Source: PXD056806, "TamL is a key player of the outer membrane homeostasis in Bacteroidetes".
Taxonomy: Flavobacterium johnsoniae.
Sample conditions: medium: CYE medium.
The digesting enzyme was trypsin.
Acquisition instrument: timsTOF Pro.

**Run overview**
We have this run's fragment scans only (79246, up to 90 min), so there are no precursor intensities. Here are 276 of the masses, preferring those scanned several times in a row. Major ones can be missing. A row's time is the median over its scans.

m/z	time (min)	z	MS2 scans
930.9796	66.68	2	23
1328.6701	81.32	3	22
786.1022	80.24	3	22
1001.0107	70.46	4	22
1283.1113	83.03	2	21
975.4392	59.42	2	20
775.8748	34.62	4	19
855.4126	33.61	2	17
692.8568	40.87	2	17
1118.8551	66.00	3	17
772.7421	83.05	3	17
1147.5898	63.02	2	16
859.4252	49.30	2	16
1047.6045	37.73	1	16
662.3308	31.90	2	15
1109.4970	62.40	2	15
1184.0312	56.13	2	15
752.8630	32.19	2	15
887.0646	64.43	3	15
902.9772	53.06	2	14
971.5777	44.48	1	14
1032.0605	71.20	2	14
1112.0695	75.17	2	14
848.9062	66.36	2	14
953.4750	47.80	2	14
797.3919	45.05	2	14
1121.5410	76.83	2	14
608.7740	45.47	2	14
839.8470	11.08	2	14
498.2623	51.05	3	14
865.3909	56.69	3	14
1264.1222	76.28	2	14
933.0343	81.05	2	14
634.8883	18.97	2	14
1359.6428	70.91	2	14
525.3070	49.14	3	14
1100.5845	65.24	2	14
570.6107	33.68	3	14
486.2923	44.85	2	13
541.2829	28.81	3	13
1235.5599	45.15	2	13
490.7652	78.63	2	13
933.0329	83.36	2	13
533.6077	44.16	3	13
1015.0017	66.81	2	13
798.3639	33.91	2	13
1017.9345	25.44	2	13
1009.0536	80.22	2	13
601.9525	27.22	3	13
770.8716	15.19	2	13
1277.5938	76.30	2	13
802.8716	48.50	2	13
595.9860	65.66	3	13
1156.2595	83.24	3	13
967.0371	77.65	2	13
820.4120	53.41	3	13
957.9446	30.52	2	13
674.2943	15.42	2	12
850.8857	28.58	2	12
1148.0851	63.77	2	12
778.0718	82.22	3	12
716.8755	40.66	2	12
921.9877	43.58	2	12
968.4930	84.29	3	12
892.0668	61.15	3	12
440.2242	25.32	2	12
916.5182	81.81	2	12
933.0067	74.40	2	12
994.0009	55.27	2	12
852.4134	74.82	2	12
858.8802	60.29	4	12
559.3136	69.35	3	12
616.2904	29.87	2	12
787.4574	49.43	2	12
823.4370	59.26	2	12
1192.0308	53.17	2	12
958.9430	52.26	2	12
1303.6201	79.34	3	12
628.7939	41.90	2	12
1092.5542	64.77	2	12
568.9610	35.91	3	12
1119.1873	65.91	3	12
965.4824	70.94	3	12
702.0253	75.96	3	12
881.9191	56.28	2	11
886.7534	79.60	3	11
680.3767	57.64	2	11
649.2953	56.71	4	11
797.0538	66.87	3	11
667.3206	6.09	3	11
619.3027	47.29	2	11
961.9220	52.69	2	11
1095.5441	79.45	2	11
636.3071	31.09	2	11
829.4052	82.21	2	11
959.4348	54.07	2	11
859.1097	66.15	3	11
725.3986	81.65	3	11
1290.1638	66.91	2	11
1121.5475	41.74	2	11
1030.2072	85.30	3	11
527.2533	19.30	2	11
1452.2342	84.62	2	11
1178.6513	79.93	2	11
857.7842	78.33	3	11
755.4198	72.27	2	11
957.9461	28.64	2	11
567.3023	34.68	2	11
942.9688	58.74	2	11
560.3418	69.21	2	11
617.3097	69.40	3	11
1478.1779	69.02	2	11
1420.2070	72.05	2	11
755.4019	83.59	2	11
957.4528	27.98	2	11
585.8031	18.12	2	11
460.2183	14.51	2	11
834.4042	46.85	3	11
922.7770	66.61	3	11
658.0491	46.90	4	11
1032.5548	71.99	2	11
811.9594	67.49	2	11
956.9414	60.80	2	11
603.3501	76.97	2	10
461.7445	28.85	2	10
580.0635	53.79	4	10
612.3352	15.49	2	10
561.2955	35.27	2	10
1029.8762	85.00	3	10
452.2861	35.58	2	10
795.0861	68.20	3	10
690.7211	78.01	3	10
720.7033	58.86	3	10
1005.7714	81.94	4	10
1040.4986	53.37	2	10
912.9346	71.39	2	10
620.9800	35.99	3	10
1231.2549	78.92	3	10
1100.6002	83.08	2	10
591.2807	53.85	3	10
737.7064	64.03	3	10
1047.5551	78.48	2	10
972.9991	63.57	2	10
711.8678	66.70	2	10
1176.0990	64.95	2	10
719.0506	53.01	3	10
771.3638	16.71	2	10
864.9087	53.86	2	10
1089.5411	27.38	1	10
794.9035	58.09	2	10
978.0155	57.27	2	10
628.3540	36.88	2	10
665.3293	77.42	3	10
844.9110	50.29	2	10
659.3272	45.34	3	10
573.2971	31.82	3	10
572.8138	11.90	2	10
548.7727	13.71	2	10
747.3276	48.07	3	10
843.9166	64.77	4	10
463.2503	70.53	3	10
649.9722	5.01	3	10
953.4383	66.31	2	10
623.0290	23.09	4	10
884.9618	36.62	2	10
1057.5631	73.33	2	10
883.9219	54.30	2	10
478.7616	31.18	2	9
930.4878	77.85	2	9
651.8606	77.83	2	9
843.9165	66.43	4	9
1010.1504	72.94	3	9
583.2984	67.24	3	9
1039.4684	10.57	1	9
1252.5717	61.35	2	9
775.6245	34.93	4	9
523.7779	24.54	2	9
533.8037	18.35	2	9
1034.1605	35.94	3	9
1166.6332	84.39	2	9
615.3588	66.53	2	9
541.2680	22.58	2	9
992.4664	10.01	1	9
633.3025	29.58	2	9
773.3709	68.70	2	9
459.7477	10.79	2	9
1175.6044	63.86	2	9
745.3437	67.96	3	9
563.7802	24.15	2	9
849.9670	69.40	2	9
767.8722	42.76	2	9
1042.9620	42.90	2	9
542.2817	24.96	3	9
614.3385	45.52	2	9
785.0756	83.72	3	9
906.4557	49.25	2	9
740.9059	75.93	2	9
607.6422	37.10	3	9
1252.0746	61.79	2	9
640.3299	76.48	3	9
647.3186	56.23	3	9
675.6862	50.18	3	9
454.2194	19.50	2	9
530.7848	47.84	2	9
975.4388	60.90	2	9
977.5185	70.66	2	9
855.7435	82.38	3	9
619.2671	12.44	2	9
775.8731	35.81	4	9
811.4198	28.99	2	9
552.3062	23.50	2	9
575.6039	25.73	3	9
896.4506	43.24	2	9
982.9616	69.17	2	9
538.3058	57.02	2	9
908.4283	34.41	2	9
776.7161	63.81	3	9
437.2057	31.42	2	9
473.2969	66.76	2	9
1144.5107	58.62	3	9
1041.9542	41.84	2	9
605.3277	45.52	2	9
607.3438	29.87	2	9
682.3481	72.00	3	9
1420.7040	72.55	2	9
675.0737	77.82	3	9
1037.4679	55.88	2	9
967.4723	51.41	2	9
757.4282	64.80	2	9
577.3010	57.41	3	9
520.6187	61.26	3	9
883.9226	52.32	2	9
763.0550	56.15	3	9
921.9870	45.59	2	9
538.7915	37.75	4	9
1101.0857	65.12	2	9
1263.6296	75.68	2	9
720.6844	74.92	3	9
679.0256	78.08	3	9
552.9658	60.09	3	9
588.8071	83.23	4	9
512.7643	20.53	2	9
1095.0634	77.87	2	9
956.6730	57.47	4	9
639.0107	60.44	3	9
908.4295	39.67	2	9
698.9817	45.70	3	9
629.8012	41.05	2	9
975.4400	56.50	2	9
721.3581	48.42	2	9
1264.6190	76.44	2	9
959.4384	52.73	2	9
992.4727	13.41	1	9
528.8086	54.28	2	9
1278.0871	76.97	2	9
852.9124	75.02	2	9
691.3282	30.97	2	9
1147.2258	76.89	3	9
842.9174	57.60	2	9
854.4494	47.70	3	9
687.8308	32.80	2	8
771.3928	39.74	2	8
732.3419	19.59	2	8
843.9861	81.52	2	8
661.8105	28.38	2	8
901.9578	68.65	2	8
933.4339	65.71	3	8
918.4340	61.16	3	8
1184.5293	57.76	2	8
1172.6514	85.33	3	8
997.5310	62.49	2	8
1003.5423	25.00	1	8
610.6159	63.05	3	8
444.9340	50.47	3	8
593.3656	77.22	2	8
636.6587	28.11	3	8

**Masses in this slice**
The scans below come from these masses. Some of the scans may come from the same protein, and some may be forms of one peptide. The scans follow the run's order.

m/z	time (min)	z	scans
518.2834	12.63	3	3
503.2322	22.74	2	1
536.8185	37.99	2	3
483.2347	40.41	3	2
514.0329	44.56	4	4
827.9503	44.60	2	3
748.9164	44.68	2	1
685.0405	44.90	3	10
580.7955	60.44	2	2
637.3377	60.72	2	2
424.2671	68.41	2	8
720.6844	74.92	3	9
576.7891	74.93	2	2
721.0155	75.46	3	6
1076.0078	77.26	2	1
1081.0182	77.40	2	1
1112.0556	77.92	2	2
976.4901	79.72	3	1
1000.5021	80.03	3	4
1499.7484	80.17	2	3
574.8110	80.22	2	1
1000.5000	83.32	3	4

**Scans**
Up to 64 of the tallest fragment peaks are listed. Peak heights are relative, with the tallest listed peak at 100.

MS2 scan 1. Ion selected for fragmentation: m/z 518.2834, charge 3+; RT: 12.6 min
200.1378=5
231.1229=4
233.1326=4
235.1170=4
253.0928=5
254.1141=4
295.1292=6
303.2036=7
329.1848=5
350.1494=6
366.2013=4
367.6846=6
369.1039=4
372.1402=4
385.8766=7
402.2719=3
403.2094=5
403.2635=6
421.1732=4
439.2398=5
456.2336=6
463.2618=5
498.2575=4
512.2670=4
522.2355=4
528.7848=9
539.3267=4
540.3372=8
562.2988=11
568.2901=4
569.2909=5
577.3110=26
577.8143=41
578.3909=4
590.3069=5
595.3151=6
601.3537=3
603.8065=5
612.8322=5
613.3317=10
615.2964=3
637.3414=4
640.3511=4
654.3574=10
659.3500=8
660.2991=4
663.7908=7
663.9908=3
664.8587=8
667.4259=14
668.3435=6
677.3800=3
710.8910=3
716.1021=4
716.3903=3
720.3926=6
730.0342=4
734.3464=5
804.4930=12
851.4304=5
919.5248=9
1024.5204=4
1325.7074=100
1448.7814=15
Fragment ions: a2 200.1378 | PH internal 235.1170 | HD internal 253.0928 | y3 303.2036 | b3 329.1848 | PHD internal 350.1494 | y4 402.2719 | y9^2+ 528.7848 | y5 539.3267 | y10^2+ 577.3110 | y11^2+ 612.8322 | PHDHK internal 615.2964 | y12-18^2+ 654.3574 | y6 667.4259 | y13-18^2+ 710.8910 | y7 804.4930 | y8 919.5248 | y12 1325.7074
Top hit: NITAPHDHKHVVGK
ID confidence: high
From: L-glutamate gamma-semialdehyde dehydrogenase (SAMN05444388_101152, A0A1M5FX64)

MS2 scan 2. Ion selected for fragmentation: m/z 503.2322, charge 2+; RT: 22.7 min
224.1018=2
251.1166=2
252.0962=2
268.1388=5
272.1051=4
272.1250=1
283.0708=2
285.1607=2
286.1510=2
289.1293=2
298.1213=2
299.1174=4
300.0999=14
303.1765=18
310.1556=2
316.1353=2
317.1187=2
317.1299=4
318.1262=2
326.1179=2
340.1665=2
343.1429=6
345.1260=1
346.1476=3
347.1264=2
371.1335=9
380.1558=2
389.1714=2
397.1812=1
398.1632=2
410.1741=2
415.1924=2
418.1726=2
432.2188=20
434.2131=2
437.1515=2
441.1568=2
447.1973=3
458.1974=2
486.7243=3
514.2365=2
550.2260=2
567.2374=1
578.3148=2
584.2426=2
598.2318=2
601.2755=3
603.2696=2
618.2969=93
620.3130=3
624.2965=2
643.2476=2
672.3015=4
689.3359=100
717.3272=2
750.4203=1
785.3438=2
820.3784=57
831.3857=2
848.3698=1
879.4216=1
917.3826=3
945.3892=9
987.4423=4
Fragment ions: y2-17 286.1510 | a3 289.1293 | b3-18 299.1174 | b3-17 300.0999 | y2 303.1765 | b3 317.1299 | b4-17 371.1335 | y3-17 415.1924 | y3 432.2188 | y4-17 601.2755 | y4 618.2969 | y5-17 672.3015 | y5 689.3359 | y6 820.3784 | y7-17 917.3826
Top hit: ANMAWEQR
ID confidence: high
From: L-glutamate gamma-semialdehyde dehydrogenase (SAMN05444388_101152, A0A1M5FX64)

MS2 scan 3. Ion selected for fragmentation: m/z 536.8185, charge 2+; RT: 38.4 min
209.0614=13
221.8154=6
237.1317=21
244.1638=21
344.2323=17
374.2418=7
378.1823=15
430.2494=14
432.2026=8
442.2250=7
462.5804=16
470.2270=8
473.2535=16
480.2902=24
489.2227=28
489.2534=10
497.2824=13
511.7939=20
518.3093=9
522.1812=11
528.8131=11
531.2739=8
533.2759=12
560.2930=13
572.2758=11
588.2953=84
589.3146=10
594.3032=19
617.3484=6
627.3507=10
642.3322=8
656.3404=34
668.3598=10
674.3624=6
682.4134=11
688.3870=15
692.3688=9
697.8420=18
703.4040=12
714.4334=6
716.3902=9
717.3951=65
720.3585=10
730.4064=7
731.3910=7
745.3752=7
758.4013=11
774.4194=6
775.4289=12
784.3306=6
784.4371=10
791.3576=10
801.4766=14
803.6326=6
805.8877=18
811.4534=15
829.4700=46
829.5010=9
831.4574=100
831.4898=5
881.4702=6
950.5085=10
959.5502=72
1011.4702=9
Fragment ions: y2 244.1638 | FFH internal 432.2026 | y4 480.2902 | GFFH internal 489.2227 | y5 627.3507 | b6 730.4064 | y6 774.4194 | a7 801.4766 | b7-18 811.4534 | b7 829.4700 | y7 831.4574 | y8 959.5502
Top hit: LKGFFHVPK
ID confidence: high
From: L-glutamate gamma-semialdehyde dehydrogenase (SAMN05444388_101152, A0A1M5FX64)

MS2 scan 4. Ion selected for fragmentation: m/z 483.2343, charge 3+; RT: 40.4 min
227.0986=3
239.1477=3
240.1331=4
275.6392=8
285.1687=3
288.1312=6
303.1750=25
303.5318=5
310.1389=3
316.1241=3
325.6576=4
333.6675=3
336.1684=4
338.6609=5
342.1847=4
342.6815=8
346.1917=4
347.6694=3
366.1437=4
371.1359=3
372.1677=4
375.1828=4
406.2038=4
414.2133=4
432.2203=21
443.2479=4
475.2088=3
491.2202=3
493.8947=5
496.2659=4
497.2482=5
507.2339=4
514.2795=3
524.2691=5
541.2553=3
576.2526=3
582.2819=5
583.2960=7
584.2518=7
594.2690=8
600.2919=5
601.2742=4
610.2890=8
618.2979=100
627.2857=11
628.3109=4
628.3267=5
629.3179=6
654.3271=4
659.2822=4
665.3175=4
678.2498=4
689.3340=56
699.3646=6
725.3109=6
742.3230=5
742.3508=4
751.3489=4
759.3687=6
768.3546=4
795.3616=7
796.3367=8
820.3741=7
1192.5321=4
Compared with scan 2, the neutral mass is about 442.23 Da heavier. Shared peaks include that scan's y2, y3, y4, y5 and y6. Shifted by that mass: that scan's b3 to 759.3687 (b6 here).
Fragment ions: b2-18 239.1477 | b2-17 240.1331 | y2-18 285.1687 | y2 303.1750 | y5-18^2+ 336.1684 | WAN internal 372.1677 | y3-18 414.2133 | y3 432.2203 | b3 443.2479 | b4-18 496.2659 | b4-17 497.2482 | b4 514.2795 | y4-18 600.2919 | y4-17 601.2742 | y4 618.2979 | b5 628.3267 | y5 689.3340 | b6-17 742.3230 | b6 759.3687 | y6 820.3741
Top hit: QKWANMAWEQR
ID confidence: high
From: L-glutamate gamma-semialdehyde dehydrogenase (SAMN05444388_101152, A0A1M5FX64)

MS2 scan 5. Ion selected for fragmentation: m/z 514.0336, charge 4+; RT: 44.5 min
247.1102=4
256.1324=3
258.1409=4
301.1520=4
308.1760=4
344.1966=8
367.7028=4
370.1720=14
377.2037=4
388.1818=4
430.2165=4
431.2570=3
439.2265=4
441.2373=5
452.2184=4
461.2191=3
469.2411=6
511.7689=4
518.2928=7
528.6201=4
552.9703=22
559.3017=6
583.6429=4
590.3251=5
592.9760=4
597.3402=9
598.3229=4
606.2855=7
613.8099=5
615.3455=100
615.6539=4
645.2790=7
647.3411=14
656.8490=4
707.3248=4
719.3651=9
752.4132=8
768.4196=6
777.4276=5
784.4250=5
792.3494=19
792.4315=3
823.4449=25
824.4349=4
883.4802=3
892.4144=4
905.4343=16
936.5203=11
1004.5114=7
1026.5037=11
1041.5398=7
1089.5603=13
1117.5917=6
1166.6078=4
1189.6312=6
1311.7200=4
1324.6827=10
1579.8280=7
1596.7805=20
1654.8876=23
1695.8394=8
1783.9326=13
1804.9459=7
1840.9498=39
Fragment ions: GKD internal 301.1520 | y6^2+ 308.1760 | y7-18^2+ 367.7028 | PSAN internal 370.1720 | y4 431.2570 | PSANV internal 469.2411 | y5 518.2928 | b11^2+ 559.3017 | y11-17^2+ 590.3251 | y6-18 597.3402 | y6-17 598.3229 | y6 615.3455 | y19^3+ 647.3411 | y7 752.4132 | b15^2+ 768.4196 | y15^2+ 777.4276 | y8 823.4449 | y17-18^2+ 883.4802 | y9 936.5203 | b10 1004.5114 | b11 1117.5917 | y12 1311.7200 | y16 1654.8876 | y17 1783.9326 | y18 1840.9498
Top hit: IVGETGGKDFIIAHPSANVK
ID confidence: high
From: L-glutamate gamma-semialdehyde dehydrogenase (SAMN05444388_101152, A0A1M5FX64)

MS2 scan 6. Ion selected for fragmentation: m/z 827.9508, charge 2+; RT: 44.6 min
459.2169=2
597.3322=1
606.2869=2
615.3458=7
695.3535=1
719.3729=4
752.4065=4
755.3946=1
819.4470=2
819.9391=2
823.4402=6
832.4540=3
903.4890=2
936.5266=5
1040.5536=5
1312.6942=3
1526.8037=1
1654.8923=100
Relative to scan 5, this peptide measures about 398.22 Da lighter. Recurring here: scan 5's y6, y7, y8 and y9. Moved by the same mass: scan 5's b10 to 606.2869 (b6 here), b11 to 719.3729 (b7 here).
Fragment ions: b5 459.2169 | y6-18 597.3322 | b6 606.2869 | y6 615.3458 | b7 719.3729 | y7 752.4065 | y8 823.4402 | b8 832.4540 | b9 903.4890 | y9 936.5266 | b10 1040.5536 | parent 1654.8923
Top hit: TGGKDFIIAHPSANVK
ID confidence: fairly high
From: L-glutamate gamma-semialdehyde dehydrogenase (SAMN05444388_101152, A0A1M5FX64)

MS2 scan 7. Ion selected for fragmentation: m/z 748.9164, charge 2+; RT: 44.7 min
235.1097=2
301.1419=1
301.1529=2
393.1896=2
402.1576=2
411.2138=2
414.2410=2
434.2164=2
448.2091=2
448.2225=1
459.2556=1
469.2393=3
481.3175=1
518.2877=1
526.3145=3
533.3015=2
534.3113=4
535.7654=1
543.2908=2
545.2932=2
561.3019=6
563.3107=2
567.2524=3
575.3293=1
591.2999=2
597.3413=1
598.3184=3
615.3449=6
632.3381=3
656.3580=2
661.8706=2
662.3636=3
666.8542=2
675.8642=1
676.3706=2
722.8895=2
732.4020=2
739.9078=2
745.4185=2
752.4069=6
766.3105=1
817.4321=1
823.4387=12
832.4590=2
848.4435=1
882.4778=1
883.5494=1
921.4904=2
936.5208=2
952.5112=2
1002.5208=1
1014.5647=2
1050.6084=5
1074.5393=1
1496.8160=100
Compared with scan 6, this peptide measures about 158.07 Da lighter. The peaks in common include that scan's y6, y7, y8 and y9. Shifted by that mass: scan 6's b5 to 301.1529 (b3 here), b6 to 448.2225 (b4 here), b7 to 561.3019 (b5 here), b9 to 745.4185 (b7 here), b10 to 882.4778 (b8 here).
Fragment ions: b3 301.1529 | AHPS internal 393.1896 | y4-17 414.2410 | b4 448.2225 | PSANV internal 469.2393 | y5 518.2877 | b5-18 543.2908 | b5 561.3019 | y6-18 597.3413 | y6-17 598.3184 | y6 615.3449 | y12^2+ 656.3580 | b13-18^2+ 666.8542 | b13^2+ 675.8642 | parent-18^2+ 739.9078 | b7 745.4185 | y7 752.4069 | y8 823.4387 | b8 882.4778 | y9 936.5208 | parent 1496.8160
Top hit: GKDFIIAHPSANVK
ID confidence: high
From: L-glutamate gamma-semialdehyde dehydrogenase (SAMN05444388_101152, A0A1M5FX64)

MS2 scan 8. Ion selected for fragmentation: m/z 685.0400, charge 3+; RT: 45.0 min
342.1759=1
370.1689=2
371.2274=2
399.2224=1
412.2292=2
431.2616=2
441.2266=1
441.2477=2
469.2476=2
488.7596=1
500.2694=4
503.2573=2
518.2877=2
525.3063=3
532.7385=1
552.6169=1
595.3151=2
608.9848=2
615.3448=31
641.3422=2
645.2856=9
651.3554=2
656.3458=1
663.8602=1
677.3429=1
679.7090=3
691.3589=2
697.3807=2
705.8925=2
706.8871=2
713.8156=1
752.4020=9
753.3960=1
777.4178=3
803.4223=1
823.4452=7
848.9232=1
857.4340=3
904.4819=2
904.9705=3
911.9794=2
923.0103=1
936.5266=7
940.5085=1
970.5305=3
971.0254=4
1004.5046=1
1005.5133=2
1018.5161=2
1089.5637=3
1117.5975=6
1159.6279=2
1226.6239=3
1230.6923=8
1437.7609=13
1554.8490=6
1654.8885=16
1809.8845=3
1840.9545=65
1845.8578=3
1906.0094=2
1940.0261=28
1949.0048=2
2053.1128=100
The same neutral mass as scan 5, at another charge and at about the same time. Shared peaks include that scan's y5, y6, y7, y8, y9, y15^2+, y16 and y18.
Fragment ions: PSAN internal 370.1689 | a4 371.2274 | b4 399.2224 | y8^2+ 412.2292 | y4 431.2616 | b5 500.2694 | y5 518.2877 | y10^2+ 525.3063 | y17^3+ 595.3151 | y6 615.3448 | b13^2+ 651.3554 | y12^2+ 656.3458 | y7 752.4020 | y15^2+ 777.4178 | b16-17^2+ 803.4223 | y8 823.4452 | b9 857.4340 | b18^2+ 904.4819 | y18-18^2+ 911.9794 | y9 936.5266 | y19^2+ 970.5305 | y19^2+ 13C 971.0254 | b10 1004.5046 | b11 1117.5975 | b12 1230.6923 | y16 1654.8885 | y18 1840.9545 | y19 1940.0261 | parent 2053.1128
Top hit: IVGETGGKDFIIAHPSANVK
ID confidence: high
From: L-glutamate gamma-semialdehyde dehydrogenase (SAMN05444388_101152, A0A1M5FX64)

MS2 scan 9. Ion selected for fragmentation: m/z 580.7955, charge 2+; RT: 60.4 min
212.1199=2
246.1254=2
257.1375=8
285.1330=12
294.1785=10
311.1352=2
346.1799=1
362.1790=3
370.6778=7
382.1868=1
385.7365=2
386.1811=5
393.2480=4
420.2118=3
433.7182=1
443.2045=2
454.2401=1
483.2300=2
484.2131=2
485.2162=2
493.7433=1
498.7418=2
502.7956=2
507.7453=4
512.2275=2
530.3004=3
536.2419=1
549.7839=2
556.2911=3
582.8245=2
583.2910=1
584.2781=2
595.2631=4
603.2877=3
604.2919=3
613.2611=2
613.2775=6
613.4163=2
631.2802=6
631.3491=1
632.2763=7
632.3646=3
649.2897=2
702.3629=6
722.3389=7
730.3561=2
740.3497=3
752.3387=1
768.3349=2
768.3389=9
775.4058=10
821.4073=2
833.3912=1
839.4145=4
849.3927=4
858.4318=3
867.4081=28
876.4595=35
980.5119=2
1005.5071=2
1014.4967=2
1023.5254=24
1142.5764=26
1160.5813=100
Fragment ions: a2 257.1375 | b2 285.1330 | y2 294.1785 | b3 386.1811 | y3 393.2480 | b4 443.2045 | b9-18^2+ 498.7418 | b9^2+ 507.7453 | b5-18 512.2275 | y4 530.3004 | a6 603.2877 | b6-18 613.2775 | b6 631.2802 | y5 631.3491 | a7 740.3497 | b7 768.3389 | y7 775.4058 | a8 839.4145 | b8-18 849.3927 | y8-18 858.4318 | b8 867.4081 | y8 876.4595 | y9-18 1005.5071 | b9 1014.4967 | y9 1023.5254 | parent 1160.5813
Top hit: HFTGSTHVFK
ID confidence: high
From: L-glutamate gamma-semialdehyde dehydrogenase (SAMN05444388_101152, A0A1M5FX64)

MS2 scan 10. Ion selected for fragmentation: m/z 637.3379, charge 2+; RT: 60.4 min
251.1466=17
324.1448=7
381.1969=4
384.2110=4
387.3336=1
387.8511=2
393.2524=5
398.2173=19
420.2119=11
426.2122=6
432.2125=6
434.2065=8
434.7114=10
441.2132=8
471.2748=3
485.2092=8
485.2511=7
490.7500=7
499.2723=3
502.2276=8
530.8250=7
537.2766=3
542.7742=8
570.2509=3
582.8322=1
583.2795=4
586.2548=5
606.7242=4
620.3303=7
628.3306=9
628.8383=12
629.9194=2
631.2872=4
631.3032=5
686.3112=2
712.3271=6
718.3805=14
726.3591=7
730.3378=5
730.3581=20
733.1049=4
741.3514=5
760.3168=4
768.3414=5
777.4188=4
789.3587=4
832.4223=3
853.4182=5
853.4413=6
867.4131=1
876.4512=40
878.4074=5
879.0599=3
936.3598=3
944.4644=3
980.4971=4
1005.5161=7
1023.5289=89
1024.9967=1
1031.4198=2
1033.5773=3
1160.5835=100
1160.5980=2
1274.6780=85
Relative to scan 9, this peptide measures about 113.08 Da heavier. Shared peaks include scan 9's y3, y8 and y9. Moved by the same mass: scan 9's b2 to 398.2173 (b3 here), b3 to 499.2723 (b4 here), b8 to 980.4971 (b9 here).
Fragment ions: b2 251.1466 | y3 393.2524 | b3 398.2173 | b8-18^2+ 432.2125 | b8^2+ 441.2132 | THVF internal 485.2511 | b9^2+ 490.7500 | b4 499.2723 | parent-18^2+ 628.3306 | parent-18^2+ 13C 628.8383 | y6 718.3805 | b7-18 726.3591 | y8 876.4512 | b9 980.4971 | y9-18 1005.5161 | y9 1023.5289 | y10 1160.5835
Top hit: IHFTGSTHVFK
ID confidence: high
From: L-glutamate gamma-semialdehyde dehydrogenase (SAMN05444388_101152, A0A1M5FX64)

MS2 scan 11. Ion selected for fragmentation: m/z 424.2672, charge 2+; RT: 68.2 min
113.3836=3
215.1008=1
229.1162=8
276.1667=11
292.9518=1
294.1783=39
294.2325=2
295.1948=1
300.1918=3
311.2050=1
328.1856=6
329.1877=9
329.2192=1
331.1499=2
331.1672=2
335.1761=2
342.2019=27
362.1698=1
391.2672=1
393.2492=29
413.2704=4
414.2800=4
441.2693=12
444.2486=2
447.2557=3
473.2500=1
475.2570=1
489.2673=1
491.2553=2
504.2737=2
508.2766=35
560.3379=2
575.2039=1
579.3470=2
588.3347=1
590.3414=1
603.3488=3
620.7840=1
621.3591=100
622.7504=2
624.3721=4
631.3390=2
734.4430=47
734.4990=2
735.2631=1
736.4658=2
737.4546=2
Fragment ions: DV internal 215.1008 | ID internal 229.1162 | y2 294.1783 | IDV internal 328.1856 | IID internal 342.2019 | DVF internal 362.1698 | y3 393.2492 | IIDV internal 441.2693 | IDVF internal 475.2570 | y4 508.2766 | y5-18 603.3488 | y5 621.3591 | y6 734.4430
Top hit: IIIDVFK
ID confidence: high
From: L-glutamate gamma-semialdehyde dehydrogenase (SAMN05444388_101152, A0A1M5FX64)

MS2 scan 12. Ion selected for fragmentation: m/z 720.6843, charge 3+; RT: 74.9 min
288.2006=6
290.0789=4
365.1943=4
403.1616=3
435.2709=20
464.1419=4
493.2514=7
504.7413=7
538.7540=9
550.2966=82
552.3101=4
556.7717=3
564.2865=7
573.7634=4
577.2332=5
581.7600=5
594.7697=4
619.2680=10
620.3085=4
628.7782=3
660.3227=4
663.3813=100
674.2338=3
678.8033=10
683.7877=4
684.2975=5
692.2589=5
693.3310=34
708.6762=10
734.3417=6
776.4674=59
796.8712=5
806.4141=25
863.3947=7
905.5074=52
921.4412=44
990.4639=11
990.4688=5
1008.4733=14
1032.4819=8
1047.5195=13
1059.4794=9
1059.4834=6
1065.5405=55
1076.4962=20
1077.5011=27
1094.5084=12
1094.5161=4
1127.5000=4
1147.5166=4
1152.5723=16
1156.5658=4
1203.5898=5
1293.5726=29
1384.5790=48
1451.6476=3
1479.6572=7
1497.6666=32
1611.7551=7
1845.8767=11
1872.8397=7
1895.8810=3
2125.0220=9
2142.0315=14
Fragment ions: y2 288.2006 | C(cam)E internal 290.0789 | b3 365.1943 | C(cam)EL internal 403.1616 | y3 435.2709 | SSC(cam)E internal 464.1419 | b4 493.2514 | b9^2+ 504.7413 | y4 550.2966 | b5 564.2865 | b11-18^2+ 619.2680 | y10^2+ 620.3085 | y5 663.3813 | b12-18^2+ 683.7877 | b6 693.3310 | y6 776.4674 | b14-18^2+ 796.8712 | b7 806.4141 | b15^2+ 863.3947 | y7 905.5074 | b8 921.4412 | b9-18 990.4639 | b9 1008.4733 | y8-18 1047.5195 | y8 1065.5405 | b10-18 1077.5011 | y9 1152.5723 | b12 1384.5790 | b13-18 1479.6572 | b13 1497.6666 | b16 1872.8397
Top hit: NIHQAEIDSSC(cam)ELIDFLR
ID confidence: high
From: L-glutamate gamma-semialdehyde dehydrogenase (SAMN05444388_101152, A0A1M5FX64)

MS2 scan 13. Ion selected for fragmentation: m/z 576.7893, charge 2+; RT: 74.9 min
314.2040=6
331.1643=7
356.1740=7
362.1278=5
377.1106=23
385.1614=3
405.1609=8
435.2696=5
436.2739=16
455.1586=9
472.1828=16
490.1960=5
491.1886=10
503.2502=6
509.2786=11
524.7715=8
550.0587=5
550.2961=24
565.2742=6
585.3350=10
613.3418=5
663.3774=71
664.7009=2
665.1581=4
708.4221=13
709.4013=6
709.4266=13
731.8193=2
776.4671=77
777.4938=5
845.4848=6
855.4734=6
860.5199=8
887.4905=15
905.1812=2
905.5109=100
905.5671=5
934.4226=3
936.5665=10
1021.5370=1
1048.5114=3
Compared with scan 12, the neutral mass is about 1007.47 Da lighter. Recurring here: scan 12's y3, y4, y5, y6 and y7. Shifted by that mass: that scan's b12 to 377.1106 (b3 here), b13 to 490.1960 (b4 here).
Fragment ions: b3 377.1106 | y3 435.2696 | b4-18 472.1828 | b4 490.1960 | y4 550.2961 | y5 663.3774 | y6 776.4671 | y7-18 887.4905 | y7 905.5109 | y8-17 1048.5114
Top hit: SC(cam)ELIDFLR
ID confidence: high
From: L-glutamate gamma-semialdehyde dehydrogenase (SAMN05444388_101152, A0A1M5FX64)

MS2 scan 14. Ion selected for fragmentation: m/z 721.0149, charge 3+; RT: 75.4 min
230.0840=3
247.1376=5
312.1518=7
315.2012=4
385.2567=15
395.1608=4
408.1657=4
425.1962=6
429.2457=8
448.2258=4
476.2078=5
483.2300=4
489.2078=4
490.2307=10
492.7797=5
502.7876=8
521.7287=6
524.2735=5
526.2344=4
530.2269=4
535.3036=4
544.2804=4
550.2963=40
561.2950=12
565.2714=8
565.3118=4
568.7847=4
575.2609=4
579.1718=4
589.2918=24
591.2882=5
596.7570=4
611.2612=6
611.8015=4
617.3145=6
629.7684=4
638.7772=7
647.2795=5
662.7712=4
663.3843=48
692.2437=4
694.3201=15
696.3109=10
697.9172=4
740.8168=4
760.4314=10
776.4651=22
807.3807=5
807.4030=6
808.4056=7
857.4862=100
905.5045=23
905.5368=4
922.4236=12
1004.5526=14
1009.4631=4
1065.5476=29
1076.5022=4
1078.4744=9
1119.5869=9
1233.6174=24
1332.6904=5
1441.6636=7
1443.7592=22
Compared with scan 12, the neutral mass is about 0.99 Da heavier. The peaks in common include that scan's y4, y5, y6, y7 and y8. Moved by the same mass: scan 12's b5 to 565.2714, b6 to 694.3201, b7 to 807.4030, b8 to 922.4236, b9 to 1009.4631.
Fragment ions: y8-18^2+ 524.2735 | y4 550.2963 | b5 565.2714 | y10-17^2+ 611.8015 | y5 663.3843 | b6 694.3201 | b13-18^2+ 740.8168 | y6 776.4651 | b7 807.4030 | y7 905.5045 | b8 922.4236 | b9 1009.4631 | y8 1065.5476 | b10-18 1078.4744
Top hit: N(deam)IHQAEIDSSC(cam)ELIDFLR
ID confidence: medium
Runners-up: NIHQ(deam)AEIDSSC(cam)ELIDFLR [very low]
From: L-glutamate gamma-semialdehyde dehydrogenase (SAMN05444388_101152, A0A1M5FX64)

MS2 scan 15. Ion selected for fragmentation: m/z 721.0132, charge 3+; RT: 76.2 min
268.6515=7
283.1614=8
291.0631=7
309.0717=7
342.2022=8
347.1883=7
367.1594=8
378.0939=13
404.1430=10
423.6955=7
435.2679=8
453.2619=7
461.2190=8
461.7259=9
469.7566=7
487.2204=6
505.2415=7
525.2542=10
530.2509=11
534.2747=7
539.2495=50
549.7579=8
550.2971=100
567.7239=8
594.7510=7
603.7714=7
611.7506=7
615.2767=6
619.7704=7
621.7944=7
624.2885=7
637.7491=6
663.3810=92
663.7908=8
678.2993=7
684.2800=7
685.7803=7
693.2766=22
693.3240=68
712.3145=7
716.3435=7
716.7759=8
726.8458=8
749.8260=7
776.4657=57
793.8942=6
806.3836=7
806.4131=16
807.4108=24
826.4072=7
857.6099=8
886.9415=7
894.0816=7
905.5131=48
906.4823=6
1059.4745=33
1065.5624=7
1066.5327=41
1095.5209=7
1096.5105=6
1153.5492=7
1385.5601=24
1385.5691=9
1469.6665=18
Fragment ions: no assignments
Top hit: not identified

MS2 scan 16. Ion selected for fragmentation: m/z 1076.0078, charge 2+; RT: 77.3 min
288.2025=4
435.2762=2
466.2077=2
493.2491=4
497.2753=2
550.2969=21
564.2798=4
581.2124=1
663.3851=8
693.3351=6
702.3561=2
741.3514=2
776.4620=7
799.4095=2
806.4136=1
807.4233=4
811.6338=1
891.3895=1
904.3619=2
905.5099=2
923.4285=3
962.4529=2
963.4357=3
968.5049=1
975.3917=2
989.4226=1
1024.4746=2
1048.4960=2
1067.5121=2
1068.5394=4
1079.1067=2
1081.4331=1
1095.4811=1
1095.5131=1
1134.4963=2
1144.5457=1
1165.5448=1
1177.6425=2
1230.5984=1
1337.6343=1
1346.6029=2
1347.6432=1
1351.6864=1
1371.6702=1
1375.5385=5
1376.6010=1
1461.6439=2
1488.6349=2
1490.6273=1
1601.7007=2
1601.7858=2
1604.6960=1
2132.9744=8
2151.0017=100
Compared with scan 12, the neutral mass is about 9.03 Da lighter. Shared peaks include that scan's b6, b7, y2, y3, y4, y5, y6 and y7. Shifted by that mass: scan 12's b12 to 1375.5385, b13 to 1488.6349.
Fragment ions: y2 288.2025 | y3 435.2762 | b4 493.2491 | y4 550.2969 | b5 564.2798 | y5 663.3851 | b6 693.3351 | y6 776.4620 | b7 806.4136 | y7 905.5099 | y16^2+ 962.4529 | parent-17^2+ 1067.5121 | b10 1095.5131 | b12 1375.5385 | b13 1488.6349 | b14 1601.7007 | parent 2151.0017
Top hit: NIHQAEIDSSC(triox)ELIDFLR
ID confidence: fairly high
From: L-glutamate gamma-semialdehyde dehydrogenase (SAMN05444388_101152, A0A1M5FX64)

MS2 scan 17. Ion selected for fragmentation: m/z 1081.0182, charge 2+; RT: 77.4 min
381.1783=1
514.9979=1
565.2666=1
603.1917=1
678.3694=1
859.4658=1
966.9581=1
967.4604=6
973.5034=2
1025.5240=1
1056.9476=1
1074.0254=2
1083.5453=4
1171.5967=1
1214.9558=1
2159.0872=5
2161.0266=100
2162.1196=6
Fragment ions: b5 565.2666 | y16^2+ 966.9581 | parent 2161.0266
Top hit: N(deam)IHQAEIDSSC(cam)ELIDFLR
ID confidence: very low
Runners-up: NIHQ(deam)AEIDSSC(cam)ELIDFLR [very low]
From: L-glutamate gamma-semialdehyde dehydrogenase (SAMN05444388_101152, A0A1M5FX64), if the peptide is right

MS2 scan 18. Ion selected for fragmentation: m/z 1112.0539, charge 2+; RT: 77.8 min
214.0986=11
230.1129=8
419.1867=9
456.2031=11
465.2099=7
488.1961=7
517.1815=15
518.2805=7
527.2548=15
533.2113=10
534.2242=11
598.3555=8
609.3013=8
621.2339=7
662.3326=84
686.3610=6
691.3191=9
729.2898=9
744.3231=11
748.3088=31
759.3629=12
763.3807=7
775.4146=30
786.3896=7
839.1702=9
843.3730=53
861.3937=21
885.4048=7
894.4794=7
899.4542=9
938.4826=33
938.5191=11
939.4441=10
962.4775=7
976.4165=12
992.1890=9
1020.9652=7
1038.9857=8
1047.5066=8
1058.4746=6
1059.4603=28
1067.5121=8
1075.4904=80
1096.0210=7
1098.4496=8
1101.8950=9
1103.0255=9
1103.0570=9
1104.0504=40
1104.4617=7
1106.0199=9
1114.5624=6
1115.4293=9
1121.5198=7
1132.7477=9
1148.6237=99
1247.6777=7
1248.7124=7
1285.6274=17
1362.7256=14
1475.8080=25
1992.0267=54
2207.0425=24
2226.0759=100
Fragment ions: y4 518.2805 | b4 533.2113 | y6 662.3326 | b6 748.3088 | y7 775.4146 | b7-18 843.3730 | b7 861.3937 | y8 938.4826 | b8 976.4165 | b9-17 1058.4746 | b9 1075.4904 | parent-18^2+ 1103.0570 | y10 1148.6237 | y11 1247.6777 | b11 1285.6274 | y12 1362.7256 | y13 1475.8080
Top hit: TMWNSQIDVPLYIGSEEIK
ID confidence: high
From: L-glutamate gamma-semialdehyde dehydrogenase (SAMN05444388_101152, A0A1M5FX64)

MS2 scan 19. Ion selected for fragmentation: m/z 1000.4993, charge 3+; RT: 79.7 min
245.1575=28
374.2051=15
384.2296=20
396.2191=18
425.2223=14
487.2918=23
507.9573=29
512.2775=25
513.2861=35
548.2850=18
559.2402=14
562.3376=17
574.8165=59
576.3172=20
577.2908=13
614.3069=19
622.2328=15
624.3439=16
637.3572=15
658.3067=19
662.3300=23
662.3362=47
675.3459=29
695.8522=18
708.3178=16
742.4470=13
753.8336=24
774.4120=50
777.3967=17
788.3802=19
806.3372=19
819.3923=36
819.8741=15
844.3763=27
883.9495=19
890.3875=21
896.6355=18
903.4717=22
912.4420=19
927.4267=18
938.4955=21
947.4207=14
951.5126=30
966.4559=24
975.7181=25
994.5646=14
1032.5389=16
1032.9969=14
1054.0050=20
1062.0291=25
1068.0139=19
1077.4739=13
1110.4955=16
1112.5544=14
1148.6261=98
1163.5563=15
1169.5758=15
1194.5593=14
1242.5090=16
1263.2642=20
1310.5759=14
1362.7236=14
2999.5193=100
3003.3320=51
Fragment ions: PLYI internal 487.2918 | b6 512.2775 | y10^2+ 574.8165 | y11^2+ 624.3439 | b7-17 658.3067 | y6 662.3362 | b7 675.3459 | y16^2+ 903.4717 | y8 938.4955 | y18^2+ 1062.0291 | y19^2+ 1112.5544 | y10 1148.6261 | b11 1194.5593 | y12 1362.7236
Top hit: AAVQAAYTTMWNSQ(deam)IDVPLYIGSEEIK
ID confidence: low
Runners-up: AAVQAAYTTMWN(deam)SQIDVPLYIGSEEIK [very low]; AAVQAAYTTMWNSQIDVPLYIGSEEIK as its M+1 isotope [very low]
From: L-glutamate gamma-semialdehyde dehydrogenase (SAMN05444388_101152, A0A1M5FX64)

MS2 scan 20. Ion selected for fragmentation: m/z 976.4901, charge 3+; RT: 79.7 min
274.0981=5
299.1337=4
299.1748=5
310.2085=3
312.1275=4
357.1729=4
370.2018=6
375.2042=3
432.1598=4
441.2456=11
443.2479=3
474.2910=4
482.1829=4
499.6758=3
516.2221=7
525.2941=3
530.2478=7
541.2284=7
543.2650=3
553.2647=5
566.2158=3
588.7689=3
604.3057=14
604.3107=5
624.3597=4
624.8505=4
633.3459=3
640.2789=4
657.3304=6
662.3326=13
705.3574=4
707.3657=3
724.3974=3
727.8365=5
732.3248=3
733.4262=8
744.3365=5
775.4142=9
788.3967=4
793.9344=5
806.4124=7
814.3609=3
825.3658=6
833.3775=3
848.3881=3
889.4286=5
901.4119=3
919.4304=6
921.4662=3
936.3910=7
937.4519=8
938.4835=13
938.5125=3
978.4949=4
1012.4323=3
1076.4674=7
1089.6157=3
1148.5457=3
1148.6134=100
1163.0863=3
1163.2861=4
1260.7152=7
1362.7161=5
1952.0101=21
Relative to scan 18, the neutral mass is about 704.36 Da heavier. Shared peaks include that scan's y6, y7, y8, y10 and y12.
Fragment ions: b3 299.1748 | b4 370.2018 | b5 441.2456 | WNSQ internal 516.2221 | b6 604.3107 | y11^2+ 624.3597 | y6 662.3326 | b7 705.3574 | y7 775.4142 | b8-18 788.3967 | y14-17^2+ 793.9344 | b8 806.4124 | b9-18 919.4304 | y8-17 921.4662 | b9 937.4519 | y8 938.4835 | y10 1148.6134 | y12 1362.7161
Top hit: AVQAAYTTMWNSQIDVPLYIGSEEIK
ID confidence: high
From: L-glutamate gamma-semialdehyde dehydrogenase (SAMN05444388_101152, A0A1M5FX64)

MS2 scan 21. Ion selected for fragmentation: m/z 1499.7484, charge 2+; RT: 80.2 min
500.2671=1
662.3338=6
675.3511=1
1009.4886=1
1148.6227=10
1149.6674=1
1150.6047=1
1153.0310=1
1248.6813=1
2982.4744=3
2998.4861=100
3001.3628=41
Compared with scan 20, the neutral mass is about 71.03 Da heavier. The peaks in common include that scan's y6 and y10. Moved by the same mass: scan 20's b6 to 675.3511 (b7 here).
Fragment ions: y4-18 500.2671 | y6 662.3338 | b7 675.3511 | y10 1148.6227 | parent 2998.4861
Top hit: AAVQAAYTTMWNSQIDVPLYIGSEEIK
ID confidence: low
From: L-glutamate gamma-semialdehyde dehydrogenase (SAMN05444388_101152, A0A1M5FX64), if the peptide is right

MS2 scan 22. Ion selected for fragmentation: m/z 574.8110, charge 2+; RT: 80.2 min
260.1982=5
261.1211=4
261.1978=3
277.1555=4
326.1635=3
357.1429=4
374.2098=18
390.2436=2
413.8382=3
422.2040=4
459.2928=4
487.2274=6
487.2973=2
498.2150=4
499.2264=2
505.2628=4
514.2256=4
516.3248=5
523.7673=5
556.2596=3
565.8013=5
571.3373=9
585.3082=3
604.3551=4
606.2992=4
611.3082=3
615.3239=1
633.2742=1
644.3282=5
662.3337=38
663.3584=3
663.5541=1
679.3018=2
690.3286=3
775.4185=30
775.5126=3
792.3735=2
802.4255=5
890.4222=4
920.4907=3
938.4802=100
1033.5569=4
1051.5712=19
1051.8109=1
Against scan 18, this peptide measures about 1074.49 Da lighter. Recurring here: that scan's y6, y7 and y8.
Fragment ions: y2 260.1982 | LY internal 277.1555 | b3 374.2098 | b4 487.2973 | parent-18^2+ 565.8013 | y6-18 644.3282 | y6 662.3337 | y7 775.4185 | y8-18 920.4907 | y8 938.4802 | y9-18 1033.5569 | y9 1051.5712
Top hit: PLYIGSEEIK
ID confidence: high
From: L-glutamate gamma-semialdehyde dehydrogenase (SAMN05444388_101152, A0A1M5FX64)

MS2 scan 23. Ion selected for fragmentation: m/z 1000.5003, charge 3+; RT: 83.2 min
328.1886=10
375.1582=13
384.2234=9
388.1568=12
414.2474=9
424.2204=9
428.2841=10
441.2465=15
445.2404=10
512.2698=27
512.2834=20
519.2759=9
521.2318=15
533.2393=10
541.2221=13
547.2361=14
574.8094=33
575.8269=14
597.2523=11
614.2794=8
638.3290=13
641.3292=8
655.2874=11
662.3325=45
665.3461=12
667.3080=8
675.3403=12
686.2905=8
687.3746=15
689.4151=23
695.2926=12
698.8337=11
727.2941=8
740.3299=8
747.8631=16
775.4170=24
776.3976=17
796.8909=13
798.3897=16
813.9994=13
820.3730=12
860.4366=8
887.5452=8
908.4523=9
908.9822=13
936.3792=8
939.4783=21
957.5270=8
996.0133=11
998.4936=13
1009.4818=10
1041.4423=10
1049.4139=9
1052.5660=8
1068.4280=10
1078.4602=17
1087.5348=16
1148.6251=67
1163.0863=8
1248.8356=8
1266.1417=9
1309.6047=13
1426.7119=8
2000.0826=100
Fragment ions: IDV internal 328.1886 | b5-17 424.2204 | b5 441.2465 | b6 512.2834 | y10^2+ 574.8094 | y6 662.3325 | b7 675.3403 | y7 775.4170 | b8 776.3976 | y17^2+ 996.0133 | y10 1148.6251
Top hit: AAVQAAYTTMWNSQIDVPLYIGSEEIK as its M+1 isotope
ID confidence: medium
Runners-up: AAVQAAYTTMWN(deam)SQIDVPLYIGSEEIK [very low]
From: L-glutamate gamma-semialdehyde dehydrogenase (SAMN05444388_101152, A0A1M5FX64), if the peptide is right

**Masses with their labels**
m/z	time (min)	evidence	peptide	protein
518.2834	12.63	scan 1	NITAPHDHKHVVGK	L-glutamate gamma-semialdehyde dehydrogenase (A0A1M5FX64)
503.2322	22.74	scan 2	ANMAWEQR	L-glutamate gamma-semialdehyde dehydrogenase (A0A1M5FX64)
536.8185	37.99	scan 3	LKGFFHVPK	L-glutamate gamma-semialdehyde dehydrogenase (A0A1M5FX64)
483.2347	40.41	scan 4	QKWANMAWEQR	L-glutamate gamma-semialdehyde dehydrogenase (A0A1M5FX64)
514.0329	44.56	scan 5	IVGETGGKDFIIAHPSANVK	L-glutamate gamma-semialdehyde dehydrogenase (A0A1M5FX64)
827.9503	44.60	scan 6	TGGKDFIIAHPSANVK	L-glutamate gamma-semialdehyde dehydrogenase (A0A1M5FX64)
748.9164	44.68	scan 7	GKDFIIAHPSANVK	L-glutamate gamma-semialdehyde dehydrogenase (A0A1M5FX64)
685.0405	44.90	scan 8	IVGETGGKDFIIAHPSANVK	L-glutamate gamma-semialdehyde dehydrogenase (A0A1M5FX64)
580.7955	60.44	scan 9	HFTGSTHVFK	L-glutamate gamma-semialdehyde dehydrogenase (A0A1M5FX64)
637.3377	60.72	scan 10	IHFTGSTHVFK	L-glutamate gamma-semialdehyde dehydrogenase (A0A1M5FX64)
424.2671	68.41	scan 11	IIIDVFK	L-glutamate gamma-semialdehyde dehydrogenase (A0A1M5FX64)
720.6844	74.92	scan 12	NIHQAEIDSSC(cam)ELIDFLR	L-glutamate gamma-semialdehyde dehydrogenase (A0A1M5FX64)
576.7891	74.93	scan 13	SC(cam)ELIDFLR	L-glutamate gamma-semialdehyde dehydrogenase (A0A1M5FX64)
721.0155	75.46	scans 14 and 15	N(deam)IHQAEIDSSC(cam)ELIDFLR (site uncertain)	L-glutamate gamma-semialdehyde dehydrogenase (A0A1M5FX64)
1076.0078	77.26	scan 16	NIHQAEIDSSC(triox)ELIDFLR	L-glutamate gamma-semialdehyde dehydrogenase (A0A1M5FX64)
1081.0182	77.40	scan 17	N(deam)IHQAEIDSSC(cam)ELIDFLR (only a guess)	L-glutamate gamma-semialdehyde dehydrogenase (A0A1M5FX64), if the peptide is right
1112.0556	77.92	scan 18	TMWNSQIDVPLYIGSEEIK	L-glutamate gamma-semialdehyde dehydrogenase (A0A1M5FX64)
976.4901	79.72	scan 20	AVQAAYTTMWNSQIDVPLYIGSEEIK	L-glutamate gamma-semialdehyde dehydrogenase (A0A1M5FX64)
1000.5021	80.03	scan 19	AAVQAAYTTMWNSQ(deam)IDVPLYIGSEEIK (modification uncertain)	L-glutamate gamma-semialdehyde dehydrogenase (A0A1M5FX64)
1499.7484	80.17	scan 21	AAVQAAYTTMWNSQIDVPLYIGSEEIK (uncertain)	L-glutamate gamma-semialdehyde dehydrogenase (A0A1M5FX64), if the peptide is right
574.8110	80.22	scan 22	PLYIGSEEIK	L-glutamate gamma-semialdehyde dehydrogenase (A0A1M5FX64)
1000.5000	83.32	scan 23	AAVQAAYTTMWNSQIDVPLYIGSEEIK as its M+1 isotope (uncertain)	L-glutamate gamma-semialdehyde dehydrogenase (A0A1M5FX64), if the peptide is right

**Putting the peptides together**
- Scans 1, 2, 3, 4, 5, 6, 7, 8, 9, 10, 11, 12, 13, 14, 16, 18, 19, 20 and 22: 16 peptides of L-glutamate gamma-semialdehyde dehydrogenase (SAMN05444388_101152, A0A1M5FX64). These scans cover residues 2-10, 27-53, 59-72, 93-103, 133-150, 223-229, 261-271 and 290-309 of its 541 residues. Scans 17, 21 and 23 may belong here too.